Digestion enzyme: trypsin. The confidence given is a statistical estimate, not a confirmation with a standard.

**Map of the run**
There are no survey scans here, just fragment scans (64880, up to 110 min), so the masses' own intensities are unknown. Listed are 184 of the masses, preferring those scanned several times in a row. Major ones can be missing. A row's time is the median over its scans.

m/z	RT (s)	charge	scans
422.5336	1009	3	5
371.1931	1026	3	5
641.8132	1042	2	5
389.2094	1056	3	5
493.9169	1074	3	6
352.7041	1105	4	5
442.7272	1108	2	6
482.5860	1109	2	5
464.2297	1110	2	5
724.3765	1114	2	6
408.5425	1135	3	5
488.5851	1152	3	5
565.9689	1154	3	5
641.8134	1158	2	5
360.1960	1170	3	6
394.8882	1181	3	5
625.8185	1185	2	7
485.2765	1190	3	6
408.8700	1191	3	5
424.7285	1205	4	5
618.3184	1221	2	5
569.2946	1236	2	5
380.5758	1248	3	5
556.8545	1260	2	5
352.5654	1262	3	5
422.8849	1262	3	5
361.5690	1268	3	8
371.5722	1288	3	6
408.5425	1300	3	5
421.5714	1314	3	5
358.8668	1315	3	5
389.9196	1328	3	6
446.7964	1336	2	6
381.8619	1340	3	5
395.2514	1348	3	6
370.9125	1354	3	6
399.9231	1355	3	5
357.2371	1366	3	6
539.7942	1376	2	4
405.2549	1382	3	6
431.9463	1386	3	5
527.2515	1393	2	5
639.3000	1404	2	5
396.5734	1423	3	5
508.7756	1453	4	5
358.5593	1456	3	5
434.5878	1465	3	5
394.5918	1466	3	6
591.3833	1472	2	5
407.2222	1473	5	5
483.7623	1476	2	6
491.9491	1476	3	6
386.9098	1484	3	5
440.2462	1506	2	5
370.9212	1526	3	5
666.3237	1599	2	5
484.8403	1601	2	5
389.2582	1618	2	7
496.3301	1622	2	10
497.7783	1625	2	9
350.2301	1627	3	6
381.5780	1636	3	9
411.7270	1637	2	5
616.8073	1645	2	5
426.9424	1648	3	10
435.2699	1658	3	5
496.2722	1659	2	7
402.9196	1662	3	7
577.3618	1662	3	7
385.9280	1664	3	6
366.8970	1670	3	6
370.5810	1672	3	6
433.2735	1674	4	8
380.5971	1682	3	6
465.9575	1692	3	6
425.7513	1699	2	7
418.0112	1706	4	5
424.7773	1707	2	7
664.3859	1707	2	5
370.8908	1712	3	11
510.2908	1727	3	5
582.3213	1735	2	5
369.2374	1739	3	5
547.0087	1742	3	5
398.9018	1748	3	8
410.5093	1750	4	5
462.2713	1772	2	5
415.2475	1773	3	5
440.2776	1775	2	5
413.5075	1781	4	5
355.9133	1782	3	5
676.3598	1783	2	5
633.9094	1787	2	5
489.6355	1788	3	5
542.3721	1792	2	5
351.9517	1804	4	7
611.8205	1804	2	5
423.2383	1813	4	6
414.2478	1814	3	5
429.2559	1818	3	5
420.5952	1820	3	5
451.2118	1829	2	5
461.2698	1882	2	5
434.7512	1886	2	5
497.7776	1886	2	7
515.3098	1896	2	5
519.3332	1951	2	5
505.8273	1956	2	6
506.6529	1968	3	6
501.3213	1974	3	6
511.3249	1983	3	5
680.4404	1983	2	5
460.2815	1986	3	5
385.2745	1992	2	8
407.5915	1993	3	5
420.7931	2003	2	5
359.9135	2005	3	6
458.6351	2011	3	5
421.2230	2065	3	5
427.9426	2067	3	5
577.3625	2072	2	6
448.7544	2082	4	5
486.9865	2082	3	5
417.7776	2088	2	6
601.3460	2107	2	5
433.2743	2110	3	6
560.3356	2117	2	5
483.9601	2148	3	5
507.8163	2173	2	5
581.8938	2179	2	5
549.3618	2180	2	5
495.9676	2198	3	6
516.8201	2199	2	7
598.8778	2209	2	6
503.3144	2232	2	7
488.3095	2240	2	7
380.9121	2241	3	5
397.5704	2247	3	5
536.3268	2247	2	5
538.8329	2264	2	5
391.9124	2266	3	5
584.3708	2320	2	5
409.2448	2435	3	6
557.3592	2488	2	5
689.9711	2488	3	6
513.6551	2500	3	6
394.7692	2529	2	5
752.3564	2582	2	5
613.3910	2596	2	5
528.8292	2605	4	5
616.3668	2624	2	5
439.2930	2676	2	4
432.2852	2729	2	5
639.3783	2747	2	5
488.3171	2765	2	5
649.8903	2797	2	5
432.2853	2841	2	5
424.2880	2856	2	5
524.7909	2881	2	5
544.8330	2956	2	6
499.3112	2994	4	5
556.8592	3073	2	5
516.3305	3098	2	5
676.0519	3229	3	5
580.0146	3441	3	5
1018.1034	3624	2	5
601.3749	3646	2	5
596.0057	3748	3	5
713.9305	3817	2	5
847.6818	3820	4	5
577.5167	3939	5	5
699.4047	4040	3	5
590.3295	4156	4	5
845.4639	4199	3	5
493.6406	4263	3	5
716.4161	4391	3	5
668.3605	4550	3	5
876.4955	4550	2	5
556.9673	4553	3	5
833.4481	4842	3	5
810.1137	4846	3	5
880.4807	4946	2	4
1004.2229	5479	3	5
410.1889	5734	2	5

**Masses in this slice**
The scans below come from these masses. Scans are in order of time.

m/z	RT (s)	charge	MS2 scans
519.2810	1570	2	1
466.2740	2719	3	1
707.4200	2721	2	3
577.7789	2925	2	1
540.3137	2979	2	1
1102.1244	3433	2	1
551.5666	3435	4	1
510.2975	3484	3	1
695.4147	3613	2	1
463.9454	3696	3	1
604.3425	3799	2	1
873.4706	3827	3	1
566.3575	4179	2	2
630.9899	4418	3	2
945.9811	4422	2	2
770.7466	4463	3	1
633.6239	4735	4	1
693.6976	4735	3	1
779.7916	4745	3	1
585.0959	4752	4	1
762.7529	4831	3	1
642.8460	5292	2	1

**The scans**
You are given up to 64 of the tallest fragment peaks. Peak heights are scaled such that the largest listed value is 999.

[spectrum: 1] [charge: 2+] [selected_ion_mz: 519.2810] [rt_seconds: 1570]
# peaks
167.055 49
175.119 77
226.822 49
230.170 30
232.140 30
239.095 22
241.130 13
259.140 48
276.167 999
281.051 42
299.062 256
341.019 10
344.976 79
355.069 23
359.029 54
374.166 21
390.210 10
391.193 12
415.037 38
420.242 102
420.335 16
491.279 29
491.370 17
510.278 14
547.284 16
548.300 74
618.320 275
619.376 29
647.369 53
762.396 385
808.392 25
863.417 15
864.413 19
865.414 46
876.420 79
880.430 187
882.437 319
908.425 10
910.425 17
Peaks accounted for: y(1) (175.119) | y(2) (276.167) | y(3) (391.193) | y(5) (547.284) | y(6) (618.320) | b(1) (420.242) | b(2) (491.279) | b(3) (548.300) | b(4) (647.369) | b(5) (762.396) | y(2)-NH3 (259.140) | y(3)-NH3 (374.166) | a(4) (619.376) | parent-H2O++ (510.278)
Candidates:
1. (tmtpro)-DAGVDTR, 99%

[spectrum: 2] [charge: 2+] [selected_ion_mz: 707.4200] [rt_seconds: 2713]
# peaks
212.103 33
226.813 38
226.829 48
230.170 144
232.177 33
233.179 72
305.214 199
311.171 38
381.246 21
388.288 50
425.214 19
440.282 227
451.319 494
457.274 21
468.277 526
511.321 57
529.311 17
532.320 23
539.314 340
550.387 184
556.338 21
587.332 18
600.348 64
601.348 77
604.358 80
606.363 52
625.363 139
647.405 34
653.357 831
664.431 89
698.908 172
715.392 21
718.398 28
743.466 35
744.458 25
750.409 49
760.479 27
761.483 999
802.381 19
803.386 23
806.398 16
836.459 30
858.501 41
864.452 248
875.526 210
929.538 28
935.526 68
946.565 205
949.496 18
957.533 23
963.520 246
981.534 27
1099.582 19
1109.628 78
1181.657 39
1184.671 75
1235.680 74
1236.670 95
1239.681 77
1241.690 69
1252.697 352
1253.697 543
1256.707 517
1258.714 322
Peaks accounted for: y(1) (451.319) | y(2) (550.387) | y(3) (664.431) | y(4) (761.483) | y(4)++ (381.246) | y(5) (875.526) | y(6) (946.565) | b(1) (468.277) | b(2) (539.314) | b(3) (653.357) | b(4) (750.409) | b(5) (864.452) | b(6) (963.520) | y(3)-NH3 (647.405) | y(4)-NH3 (744.458) | y(5)-NH3 (858.501) | y(6)-NH3 (929.538) | a(1) (440.282) | a(2) (511.321) | a(3) (625.363) | a(5) (836.459) | a(6) (935.526) | parent-NH3++ (698.908) | NP internal (212.103) | PNV internal (311.171) | NPNV internal (425.214) | intact tag (305.214)
Candidates:
1. (tmtpro)-YANPNVK(tmtpro), 99%

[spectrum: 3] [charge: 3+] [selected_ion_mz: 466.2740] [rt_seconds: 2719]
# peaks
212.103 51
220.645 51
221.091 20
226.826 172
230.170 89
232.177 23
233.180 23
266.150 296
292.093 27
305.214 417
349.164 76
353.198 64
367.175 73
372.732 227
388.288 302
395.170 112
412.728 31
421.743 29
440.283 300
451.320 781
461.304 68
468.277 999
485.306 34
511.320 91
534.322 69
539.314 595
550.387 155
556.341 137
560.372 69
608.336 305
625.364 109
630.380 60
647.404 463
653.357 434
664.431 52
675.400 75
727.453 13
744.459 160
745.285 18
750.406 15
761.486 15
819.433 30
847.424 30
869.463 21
Against scan 2, this peptide measures about 17.03 Da lighter. Shared peaks include that scan's b(1), b(2), b(3), b(4), y(1) and y(2). Moved by the same mass, divided by the ion's charge: that scan's b(5) to 847.424, y(3) to 647.404, y(4) to 744.459, y(4)++ to 372.732.
Peaks accounted for: y(1) (451.320) | y(2) (550.387) | y(3) (647.404) | y(4) (744.459) | y(4)++ (372.732) | b(1) (468.277) | b(2) (539.314) | b(3) (653.357) | b(4) (750.406) | b(5) (847.424) | y(3)-NH3 (630.380) | a(1) (440.283) | a(2) (511.320) | a(3) (625.364) | a(5) (819.433) | NP internal (212.103) | intact tag (305.214)
Candidates:
1. (tmtpro)-YANPN(-nh3)VK(tmtpro), 75%

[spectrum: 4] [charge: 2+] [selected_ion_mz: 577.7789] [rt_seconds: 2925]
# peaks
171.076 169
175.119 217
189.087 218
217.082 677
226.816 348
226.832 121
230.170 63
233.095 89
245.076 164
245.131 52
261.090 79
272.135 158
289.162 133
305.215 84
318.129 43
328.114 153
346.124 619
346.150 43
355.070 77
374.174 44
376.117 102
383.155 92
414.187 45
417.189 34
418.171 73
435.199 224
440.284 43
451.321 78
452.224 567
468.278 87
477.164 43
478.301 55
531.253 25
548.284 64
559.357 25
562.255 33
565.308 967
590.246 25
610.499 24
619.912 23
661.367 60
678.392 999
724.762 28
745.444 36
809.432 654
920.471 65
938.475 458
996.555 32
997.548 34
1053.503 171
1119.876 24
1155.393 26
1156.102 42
Peaks accounted for: y(1) (175.119) | y(2) (289.162) | y(3) (452.224) | y(4) (565.308) | y(5) (678.392) | y(6) (809.432) | y(7) (938.475) | y(8) (1053.503) | b(2) (217.082) | b(3) (346.124) | b(4) (477.164) | b(5) (590.246) | y(2)-NH3 (272.135) | y(3)-NH3 (435.199) | y(4)-NH3 (548.284) | y(5)-NH3 (661.367) | y(7)-H2O (920.471) | b(3)-H2O (328.114) | a(2) (189.087) | a(3) (318.129) | a(5) (562.255) | EM-CO internal (233.095) | DE internal (245.076) | ML internal (245.131) | EM internal (261.090) | EML internal (374.174) | DEM internal (376.117)
Candidates:
1. TDEMLIYNR, 99%

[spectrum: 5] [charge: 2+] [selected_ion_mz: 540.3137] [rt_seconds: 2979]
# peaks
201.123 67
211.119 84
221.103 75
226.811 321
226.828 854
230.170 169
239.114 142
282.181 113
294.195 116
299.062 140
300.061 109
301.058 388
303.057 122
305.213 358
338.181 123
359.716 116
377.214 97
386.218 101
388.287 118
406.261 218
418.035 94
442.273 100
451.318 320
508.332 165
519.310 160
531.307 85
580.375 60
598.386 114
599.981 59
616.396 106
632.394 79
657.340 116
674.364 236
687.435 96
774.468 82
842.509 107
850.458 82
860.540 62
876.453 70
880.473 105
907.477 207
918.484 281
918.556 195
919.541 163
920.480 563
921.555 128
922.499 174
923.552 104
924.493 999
Peaks accounted for: y(6) (674.364) | b(1) (406.261) | b(3) (616.396) | b(4) (687.435) | b(5) (774.468) | y(6)-NH3 (657.340) | b(3)-H2O (598.386) | parent-H2O++ (531.307) | intact tag (305.213)
Candidates:
1. (tmtpro)-TPLASMR, 45%

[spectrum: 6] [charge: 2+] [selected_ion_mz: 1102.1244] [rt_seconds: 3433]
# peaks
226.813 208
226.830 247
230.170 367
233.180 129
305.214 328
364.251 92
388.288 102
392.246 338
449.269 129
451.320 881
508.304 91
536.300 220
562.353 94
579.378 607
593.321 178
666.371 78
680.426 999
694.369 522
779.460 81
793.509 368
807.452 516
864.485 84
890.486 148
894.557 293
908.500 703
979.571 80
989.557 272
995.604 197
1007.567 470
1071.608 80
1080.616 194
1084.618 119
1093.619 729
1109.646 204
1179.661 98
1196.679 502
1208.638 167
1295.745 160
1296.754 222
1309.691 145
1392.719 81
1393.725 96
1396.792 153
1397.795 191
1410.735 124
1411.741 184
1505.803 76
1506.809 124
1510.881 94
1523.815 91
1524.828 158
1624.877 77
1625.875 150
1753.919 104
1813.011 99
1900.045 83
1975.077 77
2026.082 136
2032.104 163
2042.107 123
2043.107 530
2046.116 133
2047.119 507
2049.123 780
Peaks accounted for: y(1) (451.320) | y(2) (579.378) | y(3) (680.426) | y(4) (793.509) | y(5) (894.557) | y(6) (995.604) | y(7) (1109.646) | y(8) (1196.679) | y(9) (1295.745) | y(10) (1396.792) | b(1) (392.246) | b(2) (449.269) | b(3) (536.300) | b(4) (593.321) | b(5) (694.369) | b(6) (807.452) | b(7) (908.500) | b(8) (1007.567) | b(10) (1208.638) | b(11) (1309.691) | b(12) (1410.735) | b(13) (1523.815) | b(14) (1624.877) | y(2)-NH3 (562.353) | y(8)-NH3 (1179.661) | b(7)-H2O (890.486) | b(8)-H2O (989.557) | b(12)-H2O (1392.719) | b(13)-H2O (1505.803) | a(1) (364.251) | a(3) (508.304) | a(5) (666.371) | a(6) (779.460) | a(8) (979.571) | parent-NH3++ (1093.619) | intact tag (305.214) | y(9) isotope (1296.754) | b(12)-H2O isotope (1393.725) | y(10) isotope (1397.795) | b(12) isotope (1411.741) | b(13)-H2O isotope (1506.809) | b(13) isotope (1524.828) | b(14) isotope (1625.875)
Candidates:
1. (tmtpro)-SGSGTLTVSNTTLTQK(tmtpro), 99%

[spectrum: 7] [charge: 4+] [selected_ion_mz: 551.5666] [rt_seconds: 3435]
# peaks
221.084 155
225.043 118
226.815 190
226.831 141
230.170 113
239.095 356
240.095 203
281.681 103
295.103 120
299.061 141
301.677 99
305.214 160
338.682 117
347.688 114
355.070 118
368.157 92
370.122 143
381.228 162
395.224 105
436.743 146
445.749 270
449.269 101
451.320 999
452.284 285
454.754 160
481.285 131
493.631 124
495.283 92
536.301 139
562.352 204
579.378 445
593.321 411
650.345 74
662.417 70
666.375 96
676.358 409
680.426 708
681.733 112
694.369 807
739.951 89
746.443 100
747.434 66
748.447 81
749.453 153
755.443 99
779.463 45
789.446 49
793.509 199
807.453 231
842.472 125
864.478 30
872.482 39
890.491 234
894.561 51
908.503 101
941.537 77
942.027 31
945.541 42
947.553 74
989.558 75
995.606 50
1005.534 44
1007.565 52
Same neutral mass as scan 6, at another charge and at about the same time. The peaks in common include that scan's b(7), b(8), y(1), y(2), y(3), y(4), y(5) and y(6).
Peaks accounted for: y(1) (451.320) | y(2) (579.378) | y(3) (680.426) | y(4) (793.509) | y(5) (894.561) | y(6) (995.606) | y(11)++ (755.443) | b(2) (449.269) | b(3) (536.301) | b(4) (593.321) | b(5) (694.369) | b(6) (807.453) | b(7) (908.503) | b(8) (1007.565) | y(2)-NH3 (562.352) | y(2)-NH3++ (281.681) | y(3)-H2O (662.417) | y(11)-H2O++ (746.443) | b(5)-H2O (676.358) | b(6)-H2O (789.446) | b(7)-H2O (890.491) | b(8)-H2O (989.558) | a(5) (666.375) | a(6) (779.463) | intact tag (305.214)
Candidates:
1. (tmtpro)-SGSGTLTVSNTTLTQK(tmtpro), 99%

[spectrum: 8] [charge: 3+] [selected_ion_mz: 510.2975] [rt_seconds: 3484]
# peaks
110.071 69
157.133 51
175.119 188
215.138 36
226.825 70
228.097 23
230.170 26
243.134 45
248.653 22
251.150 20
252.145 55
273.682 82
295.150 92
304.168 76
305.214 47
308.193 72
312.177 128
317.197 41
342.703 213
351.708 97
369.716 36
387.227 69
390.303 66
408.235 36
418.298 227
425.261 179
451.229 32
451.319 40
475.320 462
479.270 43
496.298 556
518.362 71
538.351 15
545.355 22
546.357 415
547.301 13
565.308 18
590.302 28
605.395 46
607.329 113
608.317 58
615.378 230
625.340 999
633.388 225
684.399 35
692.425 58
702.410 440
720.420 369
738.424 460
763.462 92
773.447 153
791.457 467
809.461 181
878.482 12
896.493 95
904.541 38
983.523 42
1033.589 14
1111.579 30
Peaks accounted for: y(1) (175.119) | y(2) (312.177) | y(3) (425.261) | y(4) (496.298) | y(4)++ (248.653) | y(5) (625.340) | y(6) (738.424) | y(6)++ (369.716) | y(7) (809.461) | y(8) (896.493) | y(9) (983.523) | y(11) (1111.579) | b(1) (418.298) | b(2) (475.320) | b(3) (546.357) | b(4) (633.388) | b(5) (720.420) | b(6) (791.457) | b(7) (904.541) | b(8) (1033.589) | y(2)-NH3 (295.150) | y(3)-NH3 (408.235) | y(4)-NH3 (479.270) | y(5)-H2O (607.329) | y(5)-NH3 (608.317) | y(5)-H2O++ (304.168) | y(8)-H2O (878.482) | b(4)-H2O (615.378) | b(5)-H2O (702.410) | b(6)-H2O (773.447) | a(1) (390.303) | a(3) (518.362) | a(4) (605.395) | a(5) (692.425) | a(6) (763.462) | IE-CO internal (215.138) | IE internal (243.134) | LH internal (251.150) | EALH internal (451.229) | imm(H) (110.071) | intact tag (305.214)
Candidates:
1. (tmtpro)-IGASSAIEALHR, 99%

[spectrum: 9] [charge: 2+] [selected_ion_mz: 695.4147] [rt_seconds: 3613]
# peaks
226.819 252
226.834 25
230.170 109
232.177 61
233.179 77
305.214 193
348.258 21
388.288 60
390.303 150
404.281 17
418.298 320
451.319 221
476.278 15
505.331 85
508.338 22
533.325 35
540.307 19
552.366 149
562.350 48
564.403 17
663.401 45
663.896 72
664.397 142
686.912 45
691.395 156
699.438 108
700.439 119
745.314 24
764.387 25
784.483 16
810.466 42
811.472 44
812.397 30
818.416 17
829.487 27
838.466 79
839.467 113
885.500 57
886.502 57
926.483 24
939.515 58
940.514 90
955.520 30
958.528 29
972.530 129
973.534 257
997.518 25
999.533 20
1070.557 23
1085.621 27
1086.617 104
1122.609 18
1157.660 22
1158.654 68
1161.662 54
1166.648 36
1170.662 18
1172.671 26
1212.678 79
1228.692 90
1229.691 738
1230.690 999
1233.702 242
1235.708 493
Peaks accounted for: y(1) (451.319) | y(2) (552.366) | y(3) (699.438) | y(5) (885.500) | y(6) (972.530) | b(1) (418.298) | b(2) (505.331) | b(3) (562.350) | b(4) (691.395) | b(5) (838.466) | b(6) (939.515) | y(4)-H2O (810.466) | a(1) (390.303) | a(4) (663.401) | parent-NH3++ (686.912) | intact tag (305.214) | y(4)-H2O isotope (811.472) | y(5) isotope (886.502)
Candidates:
1. (tmtpro)-LSGEFTK(tmtpro), 99%

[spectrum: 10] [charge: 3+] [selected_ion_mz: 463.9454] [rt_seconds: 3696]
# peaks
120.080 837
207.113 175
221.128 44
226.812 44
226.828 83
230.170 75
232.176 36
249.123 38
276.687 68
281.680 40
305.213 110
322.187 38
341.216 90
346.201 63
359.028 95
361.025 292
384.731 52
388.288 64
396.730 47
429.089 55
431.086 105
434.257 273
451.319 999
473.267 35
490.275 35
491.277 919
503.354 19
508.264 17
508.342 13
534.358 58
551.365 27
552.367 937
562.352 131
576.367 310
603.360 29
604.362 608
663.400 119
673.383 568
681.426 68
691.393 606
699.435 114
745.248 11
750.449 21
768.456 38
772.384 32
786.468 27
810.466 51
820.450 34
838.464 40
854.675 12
The same neutral mass as scan 9, in a different charge state. Shared peaks include that scan's b(3), b(4), b(5), y(1), y(2) and y(3).
Peaks accounted for: y(1) (451.319) | y(2) (552.367) | y(2)++ (276.687) | y(3) (699.435) | b(3) (562.352) | b(4) (691.393) | b(5) (838.464) | y(3)-H2O (681.426) | y(3)-H2O++ (341.216) | y(4)-H2O (810.466) | b(4)-H2O (673.383) | b(5)-H2O (820.450) | a(3) (534.358) | a(4) (663.400) | FT-CO internal (221.128) | FT internal (249.123) | imm(F) (120.080) | intact tag (305.213)
Candidates:
1. (tmtpro)-LSGEFTK(tmtpro), 90%

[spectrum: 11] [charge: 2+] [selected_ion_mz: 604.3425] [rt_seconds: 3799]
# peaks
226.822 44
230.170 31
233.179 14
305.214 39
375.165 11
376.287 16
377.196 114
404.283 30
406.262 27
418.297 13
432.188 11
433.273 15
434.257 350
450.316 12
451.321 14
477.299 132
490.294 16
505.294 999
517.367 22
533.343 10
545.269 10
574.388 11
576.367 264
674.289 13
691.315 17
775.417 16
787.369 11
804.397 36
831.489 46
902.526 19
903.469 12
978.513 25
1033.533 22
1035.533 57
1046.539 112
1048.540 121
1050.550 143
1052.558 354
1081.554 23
Peaks accounted for: y(3) (377.196) | y(7) (775.417) | b(1) (433.273) | b(2) (490.294) | b(5) (831.489) | b(6) (902.526) | intact tag (305.214)
Candidates:
1. (tmtpro)-QGLLDAMR, 90%

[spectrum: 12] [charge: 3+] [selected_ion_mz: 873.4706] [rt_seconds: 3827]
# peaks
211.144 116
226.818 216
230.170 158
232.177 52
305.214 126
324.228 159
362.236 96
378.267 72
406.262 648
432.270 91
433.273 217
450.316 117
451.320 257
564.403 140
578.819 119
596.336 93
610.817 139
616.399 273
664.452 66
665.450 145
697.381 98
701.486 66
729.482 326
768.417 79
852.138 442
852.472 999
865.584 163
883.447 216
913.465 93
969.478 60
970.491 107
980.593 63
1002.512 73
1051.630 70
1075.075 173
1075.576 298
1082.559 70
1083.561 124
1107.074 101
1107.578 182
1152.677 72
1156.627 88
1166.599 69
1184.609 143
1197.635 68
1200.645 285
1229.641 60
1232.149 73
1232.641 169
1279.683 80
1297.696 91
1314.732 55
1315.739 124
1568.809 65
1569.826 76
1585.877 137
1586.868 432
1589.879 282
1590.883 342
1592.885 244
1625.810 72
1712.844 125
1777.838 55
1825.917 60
Peaks accounted for: y(7)++ (610.817) | y(17)++ (1107.074) | b(1) (406.262) | b(3) (616.399) | b(4) (729.482) | y(7)-CH4SO (1156.627) | y(7)-CH4SO++ (578.819) | y(12)-CH4SO (1625.810) | y(13)-CH4SO (1712.844) | y(14)-CH4SO (1825.917) | y(17)-CH4SO++ (1075.075) | a(1) (378.267) | a(4) (701.486) | parent-CH4SO+++ (852.138) | intact tag (305.214) | parent-CH4SO+++ isotope (852.472) | y(17)-CH4SO++ isotope (1075.576) | y(17)++ isotope (1107.578)
Candidates:
1. (tmtpro)-TPLIISGPAEDSSEM(ox)YK(tmtpro)R, 60%

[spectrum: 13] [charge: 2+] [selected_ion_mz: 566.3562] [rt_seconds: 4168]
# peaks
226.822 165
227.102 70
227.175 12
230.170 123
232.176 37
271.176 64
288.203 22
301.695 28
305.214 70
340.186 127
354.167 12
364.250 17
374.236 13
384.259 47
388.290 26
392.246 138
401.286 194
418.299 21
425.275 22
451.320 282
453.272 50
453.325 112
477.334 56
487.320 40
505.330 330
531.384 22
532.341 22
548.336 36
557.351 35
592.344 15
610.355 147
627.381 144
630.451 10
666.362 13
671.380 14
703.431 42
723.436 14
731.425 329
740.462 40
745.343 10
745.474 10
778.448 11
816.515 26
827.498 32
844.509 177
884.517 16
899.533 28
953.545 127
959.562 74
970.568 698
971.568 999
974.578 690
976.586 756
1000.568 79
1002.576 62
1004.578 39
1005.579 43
Peaks accounted for: y(2) (288.203) | y(3) (401.286) | y(5) (627.381) | y(6) (740.462) | b(1) (392.246) | b(2) (505.330) | b(4) (731.425) | b(5) (844.509) | y(2)-NH3 (271.176) | y(3)-NH3 (384.259) | y(5)-NH3 (610.355) | y(6)-NH3 (723.436) | b(2)-H2O (487.320) | a(1) (364.250) | a(2) (477.334) | a(4) (703.431) | a(5) (816.515) | parent-H2O++ (557.351) | IPE internal (340.186) | IPEL internal (453.272) | intact tag (305.214)
Candidates:
1. (tmtpro)-SIPELLR, 75%
2. (tmtpro)-SLPELIR, 10%
I/L variants: identical fragment masses.

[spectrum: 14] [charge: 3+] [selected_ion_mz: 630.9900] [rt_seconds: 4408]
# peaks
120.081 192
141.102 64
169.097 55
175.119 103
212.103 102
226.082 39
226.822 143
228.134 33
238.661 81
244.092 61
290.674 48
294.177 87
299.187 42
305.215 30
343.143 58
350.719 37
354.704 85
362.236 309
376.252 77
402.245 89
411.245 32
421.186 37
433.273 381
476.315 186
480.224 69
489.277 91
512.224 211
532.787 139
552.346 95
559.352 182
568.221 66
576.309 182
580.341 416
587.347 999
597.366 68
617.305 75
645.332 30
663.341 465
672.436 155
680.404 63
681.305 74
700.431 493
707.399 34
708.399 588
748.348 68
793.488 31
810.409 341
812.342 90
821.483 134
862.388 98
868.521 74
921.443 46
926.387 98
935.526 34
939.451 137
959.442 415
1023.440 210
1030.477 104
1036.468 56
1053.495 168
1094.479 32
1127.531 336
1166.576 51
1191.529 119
Peaks accounted for: y(1) (175.119) | y(3) (421.186) | y(4) (568.221) | y(5) (681.305) | y(6) (812.342) | y(7) (926.387) | y(8) (1023.440) | y(8)++ (512.224) | y(9) (1094.479) | y(10) (1191.529) | b(1) (362.236) | b(3) (587.347) | b(4) (700.431) | b(6) (868.521) | y(5)-CH4SO (617.305) | y(6)-CH4SO (748.348) | y(7)-CH4SO (862.388) | y(8)-CH4SO (959.442) | y(8)-CH4SO++ (480.224) | y(9)-CH4SO (1030.477) | y(10)-CH4SO (1127.531) | a(3) (559.352) | a(4) (672.436) | PNM internal (343.143) | intact tag (305.215)
Candidates:
1. (tmtpro)-GPQLPAPNMLM(ox)MDR, 85%
2. (tmtpro)-GPQLPAPNMLMM(ox)DR, 10%
The doubt is over which residue is modified.

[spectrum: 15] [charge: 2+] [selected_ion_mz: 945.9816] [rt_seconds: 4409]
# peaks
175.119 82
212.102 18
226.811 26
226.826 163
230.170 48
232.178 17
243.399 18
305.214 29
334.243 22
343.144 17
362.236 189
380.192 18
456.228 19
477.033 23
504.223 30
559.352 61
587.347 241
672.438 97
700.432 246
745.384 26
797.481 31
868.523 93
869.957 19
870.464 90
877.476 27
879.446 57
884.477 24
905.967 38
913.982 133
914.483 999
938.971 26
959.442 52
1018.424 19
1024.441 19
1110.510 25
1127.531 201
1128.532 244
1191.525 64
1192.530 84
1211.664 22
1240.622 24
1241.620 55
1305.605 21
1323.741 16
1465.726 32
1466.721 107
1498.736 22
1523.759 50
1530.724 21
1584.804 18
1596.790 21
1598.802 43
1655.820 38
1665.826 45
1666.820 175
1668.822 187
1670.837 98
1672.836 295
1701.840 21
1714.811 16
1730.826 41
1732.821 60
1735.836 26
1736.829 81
Same neutral mass as scan 14, in a different charge state and at about the same time. A modification may sit on another residue here, which would move the fragments between the two sites. Recurring here: that scan's b(1), b(3), b(4), b(6), y(1) and y(10).
Peaks accounted for: y(1) (175.119) | y(10) (1191.525) | b(1) (362.236) | b(3) (587.347) | b(4) (700.432) | b(5) (797.481) | b(6) (868.523) | b(10) (1323.741) | y(4)-CH4SO (504.223) | y(8)-CH4SO (959.442) | y(10)-CH4SO (1127.531) | y(11)-CH4SO (1240.622) | y(13)-CH4SO (1465.726) | b(12)-NH3 (1584.804) | a(1) (334.243) | a(3) (559.352) | a(4) (672.438) | parent-CH4SO++ (913.982) | PNM internal (343.144) | PAPN internal (380.192) | PNML internal (456.228) | intact tag (305.214) | y(10)-CH4SO isotope (1128.532) | y(10) isotope (1192.530)
Candidates:
1. (tmtpro)-GPQLPAPNMLMM(ox)DR, 55%
2. (tmtpro)-GPQLPAPNMLM(ox)MDR, 40%
The doubt is over which residue is modified.

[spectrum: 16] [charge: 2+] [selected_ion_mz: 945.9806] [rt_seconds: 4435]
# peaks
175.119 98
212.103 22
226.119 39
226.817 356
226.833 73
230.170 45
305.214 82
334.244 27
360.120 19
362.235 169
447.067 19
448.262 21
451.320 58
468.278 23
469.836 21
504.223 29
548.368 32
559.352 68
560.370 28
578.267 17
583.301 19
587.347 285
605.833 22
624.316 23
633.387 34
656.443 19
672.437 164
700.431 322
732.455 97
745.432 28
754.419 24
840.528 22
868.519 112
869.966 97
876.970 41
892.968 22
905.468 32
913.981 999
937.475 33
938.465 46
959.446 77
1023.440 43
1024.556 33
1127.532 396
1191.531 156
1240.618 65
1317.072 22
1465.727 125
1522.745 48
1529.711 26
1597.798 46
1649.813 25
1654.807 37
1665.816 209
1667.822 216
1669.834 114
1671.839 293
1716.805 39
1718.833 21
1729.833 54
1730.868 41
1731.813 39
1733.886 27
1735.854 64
The same neutral mass as scan 14, in a different charge state and at about the same time. A modification may sit on another residue here, which would move the fragments between the two sites. Recurring here: scan 14's b(1), b(3), b(4), b(6), y(1), y(8) and y(10).
Peaks accounted for: y(1) (175.119) | y(8) (1023.440) | y(10) (1191.531) | b(1) (362.235) | b(3) (587.347) | b(4) (700.431) | b(6) (868.519) | y(4)-CH4SO (504.223) | y(8)-CH4SO (959.446) | y(10)-CH4SO (1127.532) | y(11)-CH4SO (1240.618) | y(13)-CH4SO (1465.727) | a(1) (334.244) | a(3) (559.352) | a(4) (672.437) | a(6) (840.528) | parent-CH4SO++ (913.981) | parent-NH3++ (937.475) | PAPNML internal (624.316) | intact tag (305.214)
Candidates:
1. (tmtpro)-GPQLPAPNMLMM(ox)DR, 50%
2. (tmtpro)-GPQLPAPNMLM(ox)MDR, 30%
3. (tmtpro)-GPQLPAPNM(ox)LMMDR, 5%
The doubt is over which residue is modified.

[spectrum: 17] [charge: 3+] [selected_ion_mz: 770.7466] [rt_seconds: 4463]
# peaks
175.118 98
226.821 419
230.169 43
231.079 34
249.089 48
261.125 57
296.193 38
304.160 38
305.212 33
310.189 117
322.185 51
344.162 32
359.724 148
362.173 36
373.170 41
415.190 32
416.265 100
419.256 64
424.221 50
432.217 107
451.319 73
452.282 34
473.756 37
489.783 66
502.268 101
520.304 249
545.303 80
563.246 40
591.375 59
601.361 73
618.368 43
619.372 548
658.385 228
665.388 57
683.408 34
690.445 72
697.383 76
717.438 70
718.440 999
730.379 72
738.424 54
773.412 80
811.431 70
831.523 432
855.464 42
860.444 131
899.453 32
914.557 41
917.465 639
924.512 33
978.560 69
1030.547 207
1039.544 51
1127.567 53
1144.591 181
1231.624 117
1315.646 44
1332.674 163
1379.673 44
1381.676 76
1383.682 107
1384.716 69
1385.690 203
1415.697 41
Peaks accounted for: y(1) (175.118) | y(2) (304.160) | y(3) (432.217) | y(4) (545.303) | y(5) (658.385) | y(6) (773.412) | y(7) (860.444) | y(8) (917.465) | y(9) (1030.547) | y(10) (1144.591) | y(11) (1231.624) | y(12) (1332.674) | b(1) (419.256) | b(2) (520.304) | b(3) (619.372) | b(4) (718.440) | b(5) (831.523) | b(6) (978.560) | y(3)-NH3 (415.190) | y(8)-H2O (899.453) | y(10)-NH3 (1127.567) | y(12)-NH3 (1315.646) | b(3)-H2O (601.361) | b(6)-CH4SO (914.557) | a(3) (591.375) | a(4) (690.445) | M(ox)T-H2O internal (231.079) | M(ox)T internal (249.089) | IM(ox) internal (261.125) | IM(ox)T-H2O internal (344.162) | IM(ox)T internal (362.173) | LGSD internal (373.170) | intact tag (305.212)
Candidates:
1. (tmtpro)-NTVVIM(ox)TSNLGSDLIQER, 99%

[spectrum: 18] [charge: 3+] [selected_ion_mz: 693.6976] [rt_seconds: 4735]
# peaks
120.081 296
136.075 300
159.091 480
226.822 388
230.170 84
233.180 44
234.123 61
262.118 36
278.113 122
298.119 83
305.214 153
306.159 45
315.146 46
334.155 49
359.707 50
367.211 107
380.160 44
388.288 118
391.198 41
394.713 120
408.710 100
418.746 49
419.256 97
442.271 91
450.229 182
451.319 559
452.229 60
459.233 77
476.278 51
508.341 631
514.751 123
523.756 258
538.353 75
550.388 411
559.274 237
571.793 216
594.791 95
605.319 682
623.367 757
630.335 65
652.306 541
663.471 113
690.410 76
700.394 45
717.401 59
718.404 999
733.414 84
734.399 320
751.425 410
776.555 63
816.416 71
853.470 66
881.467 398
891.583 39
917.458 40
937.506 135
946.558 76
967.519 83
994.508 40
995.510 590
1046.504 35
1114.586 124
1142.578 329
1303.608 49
Peaks accounted for: y(1) (451.319) | y(2) (508.341) | y(3) (623.367) | y(4) (751.425) | y(5) (937.506) | b(1) (419.256) | b(2) (476.278) | b(3) (605.319) | b(4) (718.404) | b(5) (881.467) | b(6) (995.510) | b(7) (1142.578) | y(4)-H2O (733.414) | y(4)-NH3 (734.399) | y(4)-H2O++ (367.211) | b(4)-H2O (700.394) | a(4) (690.410) | a(5) (853.470) | a(6) (967.519) | a(7) (1114.586) | NF-CO internal (234.123) | NF internal (262.118) | YN internal (278.113) | FW-CO internal (306.159) | WQ internal (315.146) | FW internal (334.155) | LYN internal (391.198) | imm(F) (120.081) | imm(Y) (136.075) | imm(W) (159.091) | intact tag (305.214)
Candidates:
1. (tmtpro)-NGELYNFWQDGK(tmtpro), 99%
Another precursor seems to contribute: (tmtpro)-HMGWTEAADLIVK(tmtpro), 3+, precursor 693.72. Ions: y(2) (550.388) | b(3) (630.335) | y(3) (663.471) | y(4) (776.555) | b(4) (816.416) | y(5) (891.583) | b(5) (917.458) | b(6) (1046.504) | b(9) (1303.608)

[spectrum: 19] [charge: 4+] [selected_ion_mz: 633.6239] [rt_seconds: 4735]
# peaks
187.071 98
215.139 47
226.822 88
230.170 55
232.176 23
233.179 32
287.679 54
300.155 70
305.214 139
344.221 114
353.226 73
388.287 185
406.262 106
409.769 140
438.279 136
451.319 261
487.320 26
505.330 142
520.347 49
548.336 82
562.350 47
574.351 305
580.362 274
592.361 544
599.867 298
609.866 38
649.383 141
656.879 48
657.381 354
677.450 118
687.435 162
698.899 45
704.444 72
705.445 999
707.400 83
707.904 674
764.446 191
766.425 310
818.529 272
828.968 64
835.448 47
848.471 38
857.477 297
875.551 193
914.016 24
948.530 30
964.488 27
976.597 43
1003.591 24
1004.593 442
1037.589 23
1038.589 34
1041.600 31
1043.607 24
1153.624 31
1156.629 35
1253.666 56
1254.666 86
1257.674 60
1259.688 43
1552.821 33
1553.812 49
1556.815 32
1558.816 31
Peaks accounted for: y(1) (451.319) | y(2) (580.362) | y(4) (766.425) | y(5)++ (599.867) | y(6)++ (657.381) | y(7)++ (707.904) | y(8)++ (764.446) | y(9)++ (828.968) | y(10)++ (857.477) | y(11)++ (914.016) | b(1) (406.262) | b(2) (505.330) | b(3) (592.361) | b(4) (705.445) | b(5) (818.529) | b(6) (875.551) | b(7) (1004.593) | y(2)-H2O (562.350) | y(7)-H2O++ (698.899) | y(10)-H2O++ (848.471) | b(2)-H2O (487.320) | b(3)-H2O (574.351) | b(4)-H2O (687.435) | a(4) (677.450) | a(7) (976.597) | GE internal (187.071) | IT internal (215.139) | LGE internal (300.155) | DK(tmtpro) internal (548.336) | TDK(tmtpro) internal (649.383) | intact tag (305.214)
Candidates:
1. (tmtpro)-TVSLLGEITDK(tmtpro)GEEK(tmtpro), 99%

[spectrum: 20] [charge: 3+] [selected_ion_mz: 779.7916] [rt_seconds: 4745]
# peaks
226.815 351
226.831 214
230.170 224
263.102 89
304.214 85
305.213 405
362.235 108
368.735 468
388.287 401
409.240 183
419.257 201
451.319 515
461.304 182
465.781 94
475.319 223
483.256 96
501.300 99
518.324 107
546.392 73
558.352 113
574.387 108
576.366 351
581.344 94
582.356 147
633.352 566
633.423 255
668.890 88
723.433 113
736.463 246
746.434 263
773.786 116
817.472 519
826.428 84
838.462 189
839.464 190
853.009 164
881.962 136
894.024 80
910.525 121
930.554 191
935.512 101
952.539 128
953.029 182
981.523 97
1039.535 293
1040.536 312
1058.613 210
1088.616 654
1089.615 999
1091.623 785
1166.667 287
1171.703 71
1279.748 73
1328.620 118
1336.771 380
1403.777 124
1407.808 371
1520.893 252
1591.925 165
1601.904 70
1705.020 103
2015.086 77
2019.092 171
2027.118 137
Peaks accounted for: y(1) (451.319) | y(2)++ (304.214) | y(3) (736.463) | y(3)++ (368.735) | y(5) (952.539) | y(7) (1166.667) | y(8) (1279.748) | y(9) (1336.771) | y(9)++ (668.890) | y(10) (1407.808) | y(11) (1520.893) | y(12) (1591.925) | y(13) (1705.020) | y(13)++ (853.009) | y(14)++ (910.525) | b(1) (419.257) | b(2) (518.324) | b(3) (633.352) | b(4) (746.434) | b(5) (817.472) | b(6) (930.554) | b(8) (1058.613) | b(9) (1171.703) | b(13) (1601.904) | y(5)-NH3 (935.512) | b(2)-NH3 (501.300) | parent-H2O+++ (773.786) | intact tag (305.213)
Candidates:
1. (tmtpro)-NVDLALAGITITDERK(tmtpro), 99%

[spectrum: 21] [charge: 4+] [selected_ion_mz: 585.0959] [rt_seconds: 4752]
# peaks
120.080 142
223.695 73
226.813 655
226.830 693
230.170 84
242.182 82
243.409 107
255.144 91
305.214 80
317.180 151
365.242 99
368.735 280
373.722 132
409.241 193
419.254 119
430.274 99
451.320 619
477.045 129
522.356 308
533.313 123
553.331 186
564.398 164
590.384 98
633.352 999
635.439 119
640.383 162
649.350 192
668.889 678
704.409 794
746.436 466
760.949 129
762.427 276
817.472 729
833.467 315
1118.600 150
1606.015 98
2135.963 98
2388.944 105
Same neutral mass as scan 20, at another charge and at about the same time. Recurring here: that scan's b(1), b(3), b(4), b(5), y(1), y(3)++ and y(9)++.
Peaks accounted for: y(1) (451.320) | y(3)++ (368.735) | y(6)++ (533.313) | y(8)++ (640.383) | y(9)++ (668.889) | y(10)++ (704.409) | y(11)++ (760.949) | b(1) (419.254) | b(3) (633.352) | b(4) (746.436) | b(5) (817.472) | intact tag (305.214)
Candidates:
1. (tmtpro)-NVDLALAGITITDERK(tmtpro), 99%

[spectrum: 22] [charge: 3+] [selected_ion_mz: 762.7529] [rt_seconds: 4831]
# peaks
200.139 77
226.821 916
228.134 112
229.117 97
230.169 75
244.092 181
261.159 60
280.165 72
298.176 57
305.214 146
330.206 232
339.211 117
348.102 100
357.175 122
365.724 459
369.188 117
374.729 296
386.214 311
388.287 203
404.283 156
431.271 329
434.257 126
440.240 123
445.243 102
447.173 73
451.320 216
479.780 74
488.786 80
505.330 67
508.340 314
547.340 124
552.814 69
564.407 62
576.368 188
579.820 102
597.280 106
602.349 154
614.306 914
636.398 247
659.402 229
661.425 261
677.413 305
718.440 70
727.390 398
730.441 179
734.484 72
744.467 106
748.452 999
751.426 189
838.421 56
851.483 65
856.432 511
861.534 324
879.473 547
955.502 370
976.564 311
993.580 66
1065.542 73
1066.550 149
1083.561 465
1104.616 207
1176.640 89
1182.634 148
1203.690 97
Peaks accounted for: y(3) (386.214) | y(5) (614.306) | y(6) (727.390) | y(7) (856.432) | y(8) (955.502) | y(9) (1083.561) | y(10) (1182.634) | b(1) (404.283) | b(2) (505.330) | b(3) (576.368) | b(4) (677.413) | b(5) (748.452) | b(6) (861.534) | b(7) (976.564) | b(8) (1104.616) | b(9) (1203.690) | y(3)-NH3 (369.188) | y(5)-NH3 (597.280) | y(7)-H2O (838.421) | y(9)-H2O (1065.542) | b(4)-H2O (659.402) | b(5)-H2O (730.441) | QV-CO internal (200.139) | QV internal (228.134) | ID internal (229.117) | DQ internal (244.092) | IDQ internal (357.175) | intact tag (305.214)
Candidates:
1. (tmtpro)-VTATAIDQVQVELPMPNR, 99%

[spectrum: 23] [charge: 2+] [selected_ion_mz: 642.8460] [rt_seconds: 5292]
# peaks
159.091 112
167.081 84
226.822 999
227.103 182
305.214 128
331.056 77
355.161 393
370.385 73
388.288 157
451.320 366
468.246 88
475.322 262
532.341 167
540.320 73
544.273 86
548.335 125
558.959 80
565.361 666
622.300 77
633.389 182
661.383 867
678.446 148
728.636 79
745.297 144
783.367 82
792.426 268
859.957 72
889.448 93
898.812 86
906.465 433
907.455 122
Peaks accounted for: -
Candidates: none found

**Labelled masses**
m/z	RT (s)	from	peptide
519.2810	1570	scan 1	(tmtpro)-DAGVDTR
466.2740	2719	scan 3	(tmtpro)-YANPN(-nh3)VK(tmtpro) (uncertain)
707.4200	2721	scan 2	(tmtpro)-YANPNVK(tmtpro)
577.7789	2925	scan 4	TDEMLIYNR
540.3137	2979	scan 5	(tmtpro)-TPLASMR (only a guess)
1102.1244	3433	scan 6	(tmtpro)-SGSGTLTVSNTTLTQK(tmtpro)
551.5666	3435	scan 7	(tmtpro)-SGSGTLTVSNTTLTQK(tmtpro)
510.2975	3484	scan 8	(tmtpro)-IGASSAIEALHR
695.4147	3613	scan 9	(tmtpro)-LSGEFTK(tmtpro)
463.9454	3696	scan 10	(tmtpro)-LSGEFTK(tmtpro)
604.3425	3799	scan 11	(tmtpro)-QGLLDAMR
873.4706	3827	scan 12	(tmtpro)-TPLIISGPAEDSSEM(ox)YK(tmtpro)R (uncertain)
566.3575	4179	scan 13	(tmtpro)-SIPELLR (I or L uncertain)
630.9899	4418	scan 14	(tmtpro)-GPQLPAPNMLM(ox)MDR (site uncertain)
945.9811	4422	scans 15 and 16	(tmtpro)-GPQLPAPNMLMM(ox)DR (site uncertain)
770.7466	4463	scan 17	(tmtpro)-NTVVIM(ox)TSNLGSDLIQER
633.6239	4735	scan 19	(tmtpro)-TVSLLGEITDK(tmtpro)GEEK(tmtpro)
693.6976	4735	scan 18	(tmtpro)-NGELYNFWQDGK(tmtpro)
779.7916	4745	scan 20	(tmtpro)-NVDLALAGITITDERK(tmtpro)
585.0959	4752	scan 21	(tmtpro)-NVDLALAGITITDERK(tmtpro)
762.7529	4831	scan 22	(tmtpro)-VTATAIDQVQVELPMPNR
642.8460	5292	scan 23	unknown